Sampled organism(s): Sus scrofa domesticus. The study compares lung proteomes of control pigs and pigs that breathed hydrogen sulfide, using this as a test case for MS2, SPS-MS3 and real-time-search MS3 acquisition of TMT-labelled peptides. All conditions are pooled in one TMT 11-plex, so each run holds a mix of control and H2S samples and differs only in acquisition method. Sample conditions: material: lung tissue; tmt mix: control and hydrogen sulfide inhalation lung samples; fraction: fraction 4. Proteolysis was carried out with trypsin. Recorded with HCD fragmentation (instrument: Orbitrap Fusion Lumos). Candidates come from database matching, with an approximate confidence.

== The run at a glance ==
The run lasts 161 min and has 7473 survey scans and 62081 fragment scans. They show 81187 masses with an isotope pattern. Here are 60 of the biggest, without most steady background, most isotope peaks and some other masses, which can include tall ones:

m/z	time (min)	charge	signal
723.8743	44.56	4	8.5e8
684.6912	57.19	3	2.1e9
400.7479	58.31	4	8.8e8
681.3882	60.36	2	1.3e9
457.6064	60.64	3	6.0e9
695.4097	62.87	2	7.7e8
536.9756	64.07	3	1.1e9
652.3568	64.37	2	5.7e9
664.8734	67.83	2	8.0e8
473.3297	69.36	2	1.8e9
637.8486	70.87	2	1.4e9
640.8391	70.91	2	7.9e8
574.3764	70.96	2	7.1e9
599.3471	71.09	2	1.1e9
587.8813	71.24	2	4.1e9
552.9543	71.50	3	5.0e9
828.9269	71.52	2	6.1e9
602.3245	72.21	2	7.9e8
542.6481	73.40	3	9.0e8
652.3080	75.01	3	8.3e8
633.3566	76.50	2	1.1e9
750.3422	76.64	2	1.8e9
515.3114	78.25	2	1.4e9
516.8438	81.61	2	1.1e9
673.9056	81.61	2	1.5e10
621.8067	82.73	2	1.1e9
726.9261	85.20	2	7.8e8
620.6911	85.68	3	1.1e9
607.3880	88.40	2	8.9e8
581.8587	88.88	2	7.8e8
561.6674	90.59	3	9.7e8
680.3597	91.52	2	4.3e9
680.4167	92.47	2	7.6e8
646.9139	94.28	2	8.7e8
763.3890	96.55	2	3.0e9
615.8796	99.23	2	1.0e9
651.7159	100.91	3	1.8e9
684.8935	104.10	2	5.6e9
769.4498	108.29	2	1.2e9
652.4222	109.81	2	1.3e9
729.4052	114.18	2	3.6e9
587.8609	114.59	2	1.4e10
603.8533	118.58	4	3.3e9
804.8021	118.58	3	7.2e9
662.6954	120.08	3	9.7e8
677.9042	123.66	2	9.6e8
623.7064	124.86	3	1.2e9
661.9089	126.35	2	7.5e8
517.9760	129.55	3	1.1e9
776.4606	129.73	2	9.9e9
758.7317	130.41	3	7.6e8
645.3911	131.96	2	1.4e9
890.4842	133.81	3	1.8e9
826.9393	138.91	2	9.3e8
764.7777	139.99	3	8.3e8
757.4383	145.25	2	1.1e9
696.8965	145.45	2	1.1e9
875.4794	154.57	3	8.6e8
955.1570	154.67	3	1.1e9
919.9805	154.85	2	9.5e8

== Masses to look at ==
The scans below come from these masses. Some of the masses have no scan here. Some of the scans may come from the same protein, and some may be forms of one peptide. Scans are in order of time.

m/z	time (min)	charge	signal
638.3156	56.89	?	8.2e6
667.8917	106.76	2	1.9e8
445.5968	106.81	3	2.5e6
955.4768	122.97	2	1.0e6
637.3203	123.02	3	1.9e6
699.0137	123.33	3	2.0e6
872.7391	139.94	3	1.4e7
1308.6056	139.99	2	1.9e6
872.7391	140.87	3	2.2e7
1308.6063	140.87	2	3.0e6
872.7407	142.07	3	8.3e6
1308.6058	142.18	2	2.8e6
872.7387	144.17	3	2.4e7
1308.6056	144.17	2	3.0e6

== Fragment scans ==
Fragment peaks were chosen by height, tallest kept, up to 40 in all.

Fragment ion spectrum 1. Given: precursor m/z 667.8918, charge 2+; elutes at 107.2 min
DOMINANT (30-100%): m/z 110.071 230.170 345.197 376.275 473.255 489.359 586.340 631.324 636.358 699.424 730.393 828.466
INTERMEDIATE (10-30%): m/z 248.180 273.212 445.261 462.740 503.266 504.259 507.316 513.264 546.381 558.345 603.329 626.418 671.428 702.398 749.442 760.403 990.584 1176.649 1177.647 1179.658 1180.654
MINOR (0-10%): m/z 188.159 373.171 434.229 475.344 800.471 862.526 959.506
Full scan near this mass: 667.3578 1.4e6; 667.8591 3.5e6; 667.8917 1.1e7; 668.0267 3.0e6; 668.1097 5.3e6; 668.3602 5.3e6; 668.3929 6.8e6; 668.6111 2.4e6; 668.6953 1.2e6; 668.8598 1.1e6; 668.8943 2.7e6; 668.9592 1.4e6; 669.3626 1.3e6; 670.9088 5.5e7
Matched peaks:
y1 +K(+229.16): 376.275
y2 +M: 507.316
y3 +E: 636.358
y4 +I: 749.442
y5 +L: 862.526
y6 +Q: 990.584
b1 +(+229.16)-D: 345.197
b2 +Q: 473.255
b3 +L: 586.340
b4 +I: 699.424
b5 +E: 828.466
b6 +M: 959.506
a2: 445.261
a3: 558.345
a4: 671.428
a5: 800.471
whole tag: 230.170
Top candidate: (+229.16)-DQLIEMK(+229.16) (prob. 99%)
Source protein: Fibrinogen alpha chain (A0A8D1JIP8)

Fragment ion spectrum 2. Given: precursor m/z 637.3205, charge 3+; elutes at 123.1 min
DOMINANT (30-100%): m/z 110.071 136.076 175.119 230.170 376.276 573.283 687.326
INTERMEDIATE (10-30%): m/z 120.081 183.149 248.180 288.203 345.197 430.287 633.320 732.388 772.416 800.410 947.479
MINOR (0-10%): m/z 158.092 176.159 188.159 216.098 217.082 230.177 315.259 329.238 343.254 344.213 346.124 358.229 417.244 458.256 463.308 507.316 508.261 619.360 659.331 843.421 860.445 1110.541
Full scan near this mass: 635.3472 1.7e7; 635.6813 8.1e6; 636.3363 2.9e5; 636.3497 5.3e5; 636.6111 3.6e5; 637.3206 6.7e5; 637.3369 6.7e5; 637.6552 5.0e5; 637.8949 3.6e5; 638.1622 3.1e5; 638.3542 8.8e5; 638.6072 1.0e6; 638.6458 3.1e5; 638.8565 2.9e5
Matched peaks:
y1 +R: 175.119
y2 +L: 288.203
y3 +E: 417.244
y5 +SE: 633.320
y6 +V: 732.388
y7 +Q: 860.445
y8 +S: 947.479
y9 +Y: 1110.541
b1 +(+229.16)-N: 344.213
b2 +N: 458.256
b3 +D: 573.283
b4 +N: 687.326
b5 +I: 800.410
y1-NH3: 158.092
y7-NH3: 843.421
a4: 659.331
a5: 772.416
int SQ: 216.098
int SE: 217.082
int SEE: 346.124
Y immonium: 136.076
whole tag: 230.170
Top candidate: (+229.16)-NNDNIYSQVSEELR (prob. 99%)
Source protein: Fibrinogen alpha chain (A0A8D1JIP8)

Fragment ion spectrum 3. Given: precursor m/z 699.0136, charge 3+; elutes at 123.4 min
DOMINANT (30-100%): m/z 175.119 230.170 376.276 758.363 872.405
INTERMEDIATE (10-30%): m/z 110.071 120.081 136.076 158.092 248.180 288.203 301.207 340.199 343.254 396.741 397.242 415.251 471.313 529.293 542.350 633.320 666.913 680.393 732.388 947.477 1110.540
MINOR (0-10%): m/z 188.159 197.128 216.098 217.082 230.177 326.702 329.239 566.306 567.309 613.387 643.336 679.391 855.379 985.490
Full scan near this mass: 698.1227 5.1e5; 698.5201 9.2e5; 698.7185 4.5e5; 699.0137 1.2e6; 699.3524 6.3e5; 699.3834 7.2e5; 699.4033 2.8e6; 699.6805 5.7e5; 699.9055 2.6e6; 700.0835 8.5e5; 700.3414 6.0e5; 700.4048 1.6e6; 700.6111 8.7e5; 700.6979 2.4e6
Relative to scan 2, the neutral mass is about 185.08 Da heavier. The peaks in common include scan 2's y1, y2, y5, y6, y8 and y9. Shifted by that mass: scan 2's b1 to 529.293 (b3 here), b2 to 643.336 (b4 here), b3 to 758.363 (b5 here), b4 to 872.405 (b6 here), b5 to 985.490 (b7 here).
Matched peaks:
y1 +R: 175.119
y2 +L: 288.203
y5 +SEE: 633.320
y6 +V: 732.388
y8 +SQ: 947.477
y9 +Y: 1110.540
b1 +(+229.16)-A: 301.207
b2 +N: 415.251
b3 +N: 529.293
b4 +N: 643.336
b5 +D: 758.363
b6 +N: 872.405
b7 +I: 985.490
y1-NH3: 158.092
b2-H2O: 397.242
b6-NH3: 855.379
int SQ: 216.098
int SE: 217.082
Y immonium: 136.076
whole tag: 230.170
Top candidate: (+229.16)-ANNNDNIYSQVSEELR (prob. 99%)
Source protein: Fibrinogen alpha chain (A0A8D1JIP8)

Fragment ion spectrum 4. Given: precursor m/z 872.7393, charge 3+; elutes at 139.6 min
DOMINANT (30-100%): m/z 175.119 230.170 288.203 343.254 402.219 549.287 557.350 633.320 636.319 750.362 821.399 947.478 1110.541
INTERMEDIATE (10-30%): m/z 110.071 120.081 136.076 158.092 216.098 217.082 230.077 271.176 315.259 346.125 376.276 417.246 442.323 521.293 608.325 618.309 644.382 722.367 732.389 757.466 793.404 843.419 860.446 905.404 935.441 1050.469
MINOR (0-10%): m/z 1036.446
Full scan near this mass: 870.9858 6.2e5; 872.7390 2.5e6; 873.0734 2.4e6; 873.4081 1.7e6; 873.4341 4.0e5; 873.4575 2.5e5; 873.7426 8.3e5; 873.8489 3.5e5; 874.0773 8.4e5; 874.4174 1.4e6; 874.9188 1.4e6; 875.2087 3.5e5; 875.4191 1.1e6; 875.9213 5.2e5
Relative to scan 3, the neutral mass is about 521.18 Da heavier. The peaks in common include scan 3's y1, y2, y5, y6, y8 and y9. Moved by the same mass: scan 3's b3 to 1050.469 (b8 here).
Matched peaks:
y1 +R: 175.119
y2 +L: 288.203
y3 +E: 417.246
y5 +SE: 633.320
y6 +V: 732.389
y7 +Q: 860.446
y8 +S: 947.478
y9 +Y: 1110.541
b2 +(+229.16)-GD: 402.219
b3 +F: 549.287
b4 +S: 636.319
b5 +N: 750.362
b6 +A: 821.399
b7 +N: 935.441
b8 +N(+0.98): 1050.469
y1-NH3: 158.092
y2-NH3: 271.176
y7-NH3: 843.419
b4-H2O: 618.309
a3: 521.293
a4: 608.325
a5: 722.367
a6: 793.404
int SQ: 216.098
int SE: 217.082
int NN(+0.98): 230.077
int SEE: 346.125
F immonium: 120.081
Y immonium: 136.076
whole tag: 230.170
Top candidate: (+229.16)-GDFSNANN(+0.98)NDNIYSQVSEELR (prob. 90%)
Source protein: Fibrinogen alpha chain (A0A8D1JIP8)

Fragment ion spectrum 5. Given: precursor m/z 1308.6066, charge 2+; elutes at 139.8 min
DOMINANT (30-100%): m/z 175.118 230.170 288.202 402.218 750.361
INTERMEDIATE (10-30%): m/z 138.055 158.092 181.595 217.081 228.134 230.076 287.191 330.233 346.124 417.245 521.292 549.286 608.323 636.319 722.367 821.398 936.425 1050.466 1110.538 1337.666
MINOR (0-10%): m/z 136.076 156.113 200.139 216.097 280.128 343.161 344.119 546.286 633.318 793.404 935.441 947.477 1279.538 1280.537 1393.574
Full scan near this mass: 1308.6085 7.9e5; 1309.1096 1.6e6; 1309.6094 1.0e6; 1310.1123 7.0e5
Same neutral mass as scan 4, in a different charge state and at about the same time. A modification may sit on another residue here, which would move the fragments between the two sites. Recurring here: scan 4's b6, b8, y1, y2, y3, y5, y8 and y9.
Matched peaks:
y1 +R: 175.118
y2 +L: 288.202
y3 +E: 417.245
y4 +E: 546.286
y5 +S: 633.318
y8 +SQV: 947.477
y9 +Y: 1110.538
y11 +NI: 1337.666
b1 +(+229.16)-G: 287.191
b2 +D: 402.218
b3 +F: 549.286
b4 +S: 636.319
b5 +N: 750.361
b6 +A: 821.398
b7 +N(+0.98): 936.425
b8 +N: 1050.466
b10 +ND: 1279.538
b11 +N: 1393.574
y1-NH3: 158.092
a3: 521.292
a4: 608.323
a5: 722.367
a6: 793.404
int NI-CO: 200.139
int SQ: 216.097
int SE: 217.081
int NI: 228.134
int N(+0.98)N: 230.076
int DNI: 343.161
int N(+0.98)NN: 344.119
int SEE: 346.124
Y immonium: 136.076
whole tag: 230.170
b10+i: 1280.537
Top candidate: (+229.16)-GDFSNAN(+0.98)NNDNIYSQVSEELR (prob. 55%) or (+229.16)-GDFSNANN(+0.98)NDNIYSQVSEELR (prob. 40%)
Source protein: Fibrinogen alpha chain (A0A8D1JIP8)

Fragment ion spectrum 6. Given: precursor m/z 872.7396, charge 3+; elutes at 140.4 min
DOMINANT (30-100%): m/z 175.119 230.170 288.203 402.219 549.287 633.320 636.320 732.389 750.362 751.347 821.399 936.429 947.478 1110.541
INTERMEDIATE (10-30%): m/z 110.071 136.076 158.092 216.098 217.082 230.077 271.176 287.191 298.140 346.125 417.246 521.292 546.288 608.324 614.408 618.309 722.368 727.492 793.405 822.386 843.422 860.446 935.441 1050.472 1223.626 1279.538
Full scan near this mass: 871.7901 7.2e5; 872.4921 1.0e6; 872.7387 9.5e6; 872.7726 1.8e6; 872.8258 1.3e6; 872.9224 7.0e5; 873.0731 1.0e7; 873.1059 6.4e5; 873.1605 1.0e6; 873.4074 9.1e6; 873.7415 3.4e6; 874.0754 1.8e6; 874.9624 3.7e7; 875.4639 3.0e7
The same precursor as scan 4. The peaks in common include scan 4's y1, y2, y3, y5, y6, y7, y8 and y9.
Matched peaks:
y1 +R: 175.119
y2 +L: 288.203
y3 +E: 417.246
y4 +E: 546.288
y5 +S: 633.320
y6 +V: 732.389
y7 +Q: 860.446
y8 +S: 947.478
y9 +Y: 1110.541
y10 +I: 1223.626
b1 +(+229.16)-G: 287.191
b2 +D: 402.219
b3 +F: 549.287
b4 +S: 636.320
b5 +N: 750.362
b6 +A: 821.399
b7 +N: 935.441
b8 +N(+0.98): 1050.472
b10 +ND: 1279.538
y1-NH3: 158.092
y2-NH3: 271.176
y7-NH3: 843.422
b4-H2O: 618.309
a3: 521.292
a4: 608.324
a5: 722.368
a6: 793.405
int SQ: 216.098
int SE: 217.082
int NN(+0.98): 230.077
int SEE: 346.125
Y immonium: 136.076
whole tag: 230.170
Top candidate: (+229.16)-GDFSNANN(+0.98)NDNIYSQVSEELR (prob. 55%) or (+229.16)-GDFSNAN(+0.98)NNDNIYSQVSEELR (prob. 30%) or (+229.16)-GDFSN(+0.98)ANNNDNIYSQVSEELR (prob. 10%)
Source protein: Fibrinogen alpha chain (A0A8D1JIP8)

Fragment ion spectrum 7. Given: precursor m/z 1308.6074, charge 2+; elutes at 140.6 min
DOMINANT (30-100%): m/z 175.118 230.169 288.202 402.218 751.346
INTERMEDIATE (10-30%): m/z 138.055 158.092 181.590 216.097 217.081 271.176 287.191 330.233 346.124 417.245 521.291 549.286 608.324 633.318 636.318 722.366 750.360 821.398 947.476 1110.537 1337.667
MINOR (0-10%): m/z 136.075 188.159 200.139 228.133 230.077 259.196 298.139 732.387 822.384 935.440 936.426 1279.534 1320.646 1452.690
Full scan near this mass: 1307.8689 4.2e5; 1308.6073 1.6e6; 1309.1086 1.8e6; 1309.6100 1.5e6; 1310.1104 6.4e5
Matched peaks:
y1 +R: 175.118
y2 +L: 288.202
y3 +E: 417.245
y5 +SE: 633.318
y6 +V: 732.387
y8 +SQ: 947.476
y9 +Y: 1110.537
y11 +NI: 1337.667
y12 +D: 1452.690
b1 +(+229.16)-G: 287.191
b2 +D: 402.218
b3 +F: 549.286
b4 +S: 636.318
b5 +N: 750.360
b6 +A: 821.398
b7 +N: 935.440
b10 +NN(+0.98)D: 1279.534
y1-NH3: 158.092
y2-NH3: 271.176
y11-NH3: 1320.646
a1: 259.196
a3: 521.291
a4: 608.324
a5: 722.366
int NI-CO: 200.139
int SQ: 216.097
int SE: 217.081
int NI: 228.133
int NN(+0.98): 230.077
int SEE: 346.124
Y immonium: 136.075
whole tag: 230.169
Top candidate: (+229.16)-GDFSNANNN(+0.98)DNIYSQVSEELR (prob. 40%) or (+229.16)-GDFSN(+0.98)ANNNDNIYSQVSEELR (prob. 25%) or (+229.16)-GDFSNAN(+0.98)NNDNIYSQVSEELR (prob. 15%) or (+229.16)-GDFSNANN(+0.98)NDNIYSQVSEELR (prob. 10%)
Source protein: Fibrinogen alpha chain (A0A8D1JIP8)

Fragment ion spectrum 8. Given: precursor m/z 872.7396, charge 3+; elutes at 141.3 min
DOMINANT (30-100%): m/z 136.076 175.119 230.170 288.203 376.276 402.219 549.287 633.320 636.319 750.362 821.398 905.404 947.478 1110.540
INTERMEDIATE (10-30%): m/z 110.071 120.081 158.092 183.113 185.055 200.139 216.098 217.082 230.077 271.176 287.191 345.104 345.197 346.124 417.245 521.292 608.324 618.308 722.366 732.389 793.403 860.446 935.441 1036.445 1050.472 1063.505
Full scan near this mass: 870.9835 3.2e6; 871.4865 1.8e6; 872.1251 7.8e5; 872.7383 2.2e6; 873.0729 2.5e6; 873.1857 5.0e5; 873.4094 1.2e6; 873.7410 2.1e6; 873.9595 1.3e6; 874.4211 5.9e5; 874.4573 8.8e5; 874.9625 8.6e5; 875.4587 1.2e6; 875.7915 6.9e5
The same precursor as scan 4, but 2 min later. Shared peaks include scan 4's y1, y2, y3, y5, y6, y7, y8 and y9.
Matched peaks:
y1 +R: 175.119
y2 +L: 288.203
y3 +E: 417.245
y5 +SE: 633.320
y6 +V: 732.389
y7 +Q: 860.446
y8 +S: 947.478
y9 +Y: 1110.540
b1 +(+229.16)-G: 287.191
b2 +D: 402.219
b3 +F: 549.287
b4 +S: 636.319
b5 +N: 750.362
b6 +A: 821.398
b7 +N: 935.441
b8 +N(+0.98): 1050.472
y1-NH3: 158.092
y2-NH3: 271.176
b4-H2O: 618.308
a3: 521.292
a4: 608.324
a5: 722.366
a6: 793.403
int SQ: 216.098
int SE: 217.082
int NN(+0.98): 230.077
int N(+0.98)ND: 345.104
int SEE: 346.124
F immonium: 120.081
Y immonium: 136.076
whole tag: 230.170
Top candidate: (+229.16)-GDFSNANN(+0.98)NDNIYSQVSEELR (prob. 85%) or (+229.16)-GDFSNANNN(+0.98)DNIYSQVSEELR (prob. 5%)
Source protein: Fibrinogen alpha chain (A0A8D1JIP8)

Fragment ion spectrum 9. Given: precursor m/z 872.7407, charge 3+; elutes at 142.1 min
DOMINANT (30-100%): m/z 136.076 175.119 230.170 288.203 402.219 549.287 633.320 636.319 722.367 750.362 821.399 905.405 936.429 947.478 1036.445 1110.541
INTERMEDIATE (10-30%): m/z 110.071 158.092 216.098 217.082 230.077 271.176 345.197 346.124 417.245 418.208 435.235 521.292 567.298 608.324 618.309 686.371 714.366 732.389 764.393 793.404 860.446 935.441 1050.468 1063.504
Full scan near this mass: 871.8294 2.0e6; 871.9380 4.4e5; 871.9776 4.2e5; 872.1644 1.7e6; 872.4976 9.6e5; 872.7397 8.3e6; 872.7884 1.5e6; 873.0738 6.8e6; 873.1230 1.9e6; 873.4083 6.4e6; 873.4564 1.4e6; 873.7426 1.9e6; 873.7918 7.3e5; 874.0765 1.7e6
Same precursor as scan 8. Shared peaks include that scan's y1, y2, y3, y5, y6, y7, y8 and y9.
Matched peaks:
y1 +R: 175.119
y2 +L: 288.203
y3 +E: 417.245
y5 +SE: 633.320
y6 +V: 732.389
y7 +Q: 860.446
y8 +S: 947.478
y9 +Y: 1110.541
b2 +(+229.16)-GD: 402.219
b3 +F: 549.287
b4 +S: 636.319
b5 +N: 750.362
b6 +A: 821.399
b7 +N: 935.441
b8 +N(+0.98): 1050.468
y1-NH3: 158.092
y2-NH3: 271.176
b4-H2O: 618.309
a3: 521.292
a4: 608.324
a5: 722.367
a6: 793.404
int SQ: 216.098
int SE: 217.082
int NN(+0.98): 230.077
int SEE: 346.124
Y immonium: 136.076
whole tag: 230.170
Top candidate: (+229.16)-GDFSNANN(+0.98)NDNIYSQVSEELR (prob. 60%) or (+229.16)-GDFSNAN(+0.98)NNDNIYSQVSEELR (prob. 30%)
Source protein: Fibrinogen alpha chain (A0A8D1JIP8)

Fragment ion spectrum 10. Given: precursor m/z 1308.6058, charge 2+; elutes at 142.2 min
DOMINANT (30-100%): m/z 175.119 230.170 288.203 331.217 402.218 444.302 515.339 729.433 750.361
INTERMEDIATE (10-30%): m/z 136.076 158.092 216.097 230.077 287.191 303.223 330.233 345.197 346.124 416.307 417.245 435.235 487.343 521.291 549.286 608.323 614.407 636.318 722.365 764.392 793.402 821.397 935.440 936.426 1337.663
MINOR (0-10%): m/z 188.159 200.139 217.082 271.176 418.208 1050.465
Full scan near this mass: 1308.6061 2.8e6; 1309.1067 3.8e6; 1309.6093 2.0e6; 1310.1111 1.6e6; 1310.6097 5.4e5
Same neutral mass as scan 8, at another charge. Recurring here: scan 8's b4, b5, b6, b7, b8, y1, y2 and y3.
Matched peaks:
y1 +R: 175.119
y2 +L: 288.203
y3 +E: 417.245
y11: 1337.663
b1 +(+229.16)-G: 287.191
b2 +D: 402.218
b3 +F: 549.286
b4 +S: 636.318
b5 +N: 750.361
b6 +A: 821.397
b7 +N: 935.440
b8 +N(+0.98): 1050.465
y1-NH3: 158.092
y2-NH3: 271.176
a3: 521.291
a4: 608.323
a5: 722.365
a6: 793.402
int SQ: 216.097
int SE: 217.082
int NN(+0.98): 230.077
int SEE: 346.124
Y immonium: 136.076
whole tag: 230.170
Top candidate: (+229.16)-GDFSNANN(+0.98)NDNIYSQVSEELR (prob. 50%) or (+229.16)-GDFSNAN(+0.98)NNDNIYSQVSEELR (prob. 45%)
Source protein: Fibrinogen alpha chain (A0A8D1JIP8)

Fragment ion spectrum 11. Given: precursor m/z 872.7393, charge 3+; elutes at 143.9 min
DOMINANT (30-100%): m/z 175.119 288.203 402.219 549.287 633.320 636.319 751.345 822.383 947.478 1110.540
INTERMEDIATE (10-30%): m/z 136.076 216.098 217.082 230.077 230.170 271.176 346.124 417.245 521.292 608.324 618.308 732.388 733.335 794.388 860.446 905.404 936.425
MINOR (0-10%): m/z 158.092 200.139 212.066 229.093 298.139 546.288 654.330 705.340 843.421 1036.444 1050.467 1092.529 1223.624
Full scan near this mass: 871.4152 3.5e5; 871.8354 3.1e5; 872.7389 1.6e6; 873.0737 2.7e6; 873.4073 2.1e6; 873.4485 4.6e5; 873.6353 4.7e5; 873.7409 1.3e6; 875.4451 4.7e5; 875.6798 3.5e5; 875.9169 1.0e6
Same precursor as scan 4, but 4 min later. A modification may sit on another residue here, which would move the fragments between the two sites. Shared peaks include scan 4's y1, y2, y3, y5, y6, y7, y8 and y9.
Matched peaks:
y1 +R: 175.119
y2 +L: 288.203
y3 +E: 417.245
y4 +E: 546.288
y5 +S: 633.320
y6 +V: 732.388
y7 +Q: 860.446
y8 +S: 947.478
y9 +Y: 1110.540
y10 +I: 1223.624
b2 +(+229.16)-GD: 402.219
b3 +F: 549.287
b4 +S: 636.319
b5 +N(+0.98): 751.345
b6 +A: 822.383
b7 +N: 936.425
b8 +N: 1050.467
y1-NH3: 158.092
y2-NH3: 271.176
y7-NH3: 843.421
y9-H2O: 1092.529
b4-H2O: 618.308
b5-H2O: 733.335
a3: 521.292
a4: 608.324
a6: 794.388
int SQ: 216.098
int SE: 217.082
int NN: 229.093
int ND: 230.077
int SEE: 346.124
Y immonium: 136.076
whole tag: 230.170
Top candidate: (+229.16)-GDFSN(+0.98)ANNNDNIYSQVSEELR (prob. 99%)
Source protein: Fibrinogen alpha chain (A0A8D1JIP8)

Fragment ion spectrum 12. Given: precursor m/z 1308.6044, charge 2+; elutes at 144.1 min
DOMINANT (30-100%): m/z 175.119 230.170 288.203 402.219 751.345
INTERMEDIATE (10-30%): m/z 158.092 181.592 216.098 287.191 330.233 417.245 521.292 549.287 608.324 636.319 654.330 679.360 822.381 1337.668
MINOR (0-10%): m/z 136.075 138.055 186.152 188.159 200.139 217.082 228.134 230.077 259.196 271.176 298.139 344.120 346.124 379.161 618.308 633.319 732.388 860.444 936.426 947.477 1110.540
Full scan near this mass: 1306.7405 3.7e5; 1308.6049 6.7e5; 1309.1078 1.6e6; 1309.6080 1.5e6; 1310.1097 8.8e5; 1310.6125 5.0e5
Same neutral mass as scan 4, in a different charge state, but 4 min later. A modification may sit on another residue here, which would move the fragments between the two sites. Shared peaks include scan 4's y1, y2, y3, y5, y6, y7, y8 and y9.
Matched peaks:
y1 +R: 175.119
y2 +L: 288.203
y3 +E: 417.245
y5 +SE: 633.319
y6 +V: 732.388
y7 +Q: 860.444
y8 +S: 947.477
y9 +Y: 1110.540
y11 +NI: 1337.668
b1 +(+229.16)-G: 287.191
b2 +D: 402.219
b3 +F: 549.287
b4 +S: 636.319
b5 +N(+0.98): 751.345
b6 +A: 822.381
b7 +N: 936.426
y1-NH3: 158.092
y2-NH3: 271.176
b4-H2O: 618.308
a1: 259.196
a3: 521.292
a4: 608.324
int NI-CO: 200.139
int SQ: 216.098
int SE: 217.082
int NI: 228.134
int ND: 230.077
int NND: 344.120
int SEE: 346.124
int YSQ: 379.161
Y immonium: 136.075
whole tag: 230.170
Top candidate: (+229.16)-GDFSN(+0.98)ANNNDNIYSQVSEELR (prob. 99%)
Source protein: Fibrinogen alpha chain (A0A8D1JIP8)

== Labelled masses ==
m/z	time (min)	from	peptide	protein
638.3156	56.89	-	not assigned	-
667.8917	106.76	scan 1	(+229.16)-DQLIEMK(+229.16)	Fibrinogen alpha chain (A0A8D1JIP8)
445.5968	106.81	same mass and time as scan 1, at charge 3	(+229.16)-DQLIEMK(+229.16)	Fibrinogen alpha chain (A0A8D1JIP8)
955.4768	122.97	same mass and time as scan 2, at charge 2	(+229.16)-NNDNIYSQVSEELR	Fibrinogen alpha chain (A0A8D1JIP8)
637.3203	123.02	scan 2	(+229.16)-NNDNIYSQVSEELR	Fibrinogen alpha chain (A0A8D1JIP8)
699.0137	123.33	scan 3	(+229.16)-ANNNDNIYSQVSEELR	Fibrinogen alpha chain (A0A8D1JIP8)
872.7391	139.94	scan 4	(+229.16)-GDFSNANN(+0.98)NDNIYSQVSEELR	Fibrinogen alpha chain (A0A8D1JIP8)
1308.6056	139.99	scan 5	(+229.16)-GDFSNAN(+0.98)NNDNIYSQVSEELR (site uncertain)	Fibrinogen alpha chain (A0A8D1JIP8)
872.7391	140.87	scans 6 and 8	(+229.16)-GDFSNANN(+0.98)NDNIYSQVSEELR (site uncertain)	Fibrinogen alpha chain (A0A8D1JIP8)
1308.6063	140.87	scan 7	(+229.16)-GDFSNANNN(+0.98)DNIYSQVSEELR (site uncertain)	Fibrinogen alpha chain (A0A8D1JIP8)
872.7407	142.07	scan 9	(+229.16)-GDFSNANN(+0.98)NDNIYSQVSEELR (site uncertain)	Fibrinogen alpha chain (A0A8D1JIP8)
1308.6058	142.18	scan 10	(+229.16)-GDFSNANN(+0.98)NDNIYSQVSEELR (site uncertain)	Fibrinogen alpha chain (A0A8D1JIP8)
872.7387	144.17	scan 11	(+229.16)-GDFSN(+0.98)ANNNDNIYSQVSEELR	Fibrinogen alpha chain (A0A8D1JIP8)
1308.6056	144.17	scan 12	(+229.16)-GDFSN(+0.98)ANNNDNIYSQVSEELR	Fibrinogen alpha chain (A0A8D1JIP8)

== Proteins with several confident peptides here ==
- Scans 1, 2, 3, 4, 5, 6, 7, 8, 9, 10, 11 and 12: 4 peptides of Fibrinogen alpha chain (A0A8D1JIP8). These scans cover residues 116-136 and 162-168 of its 923 residues.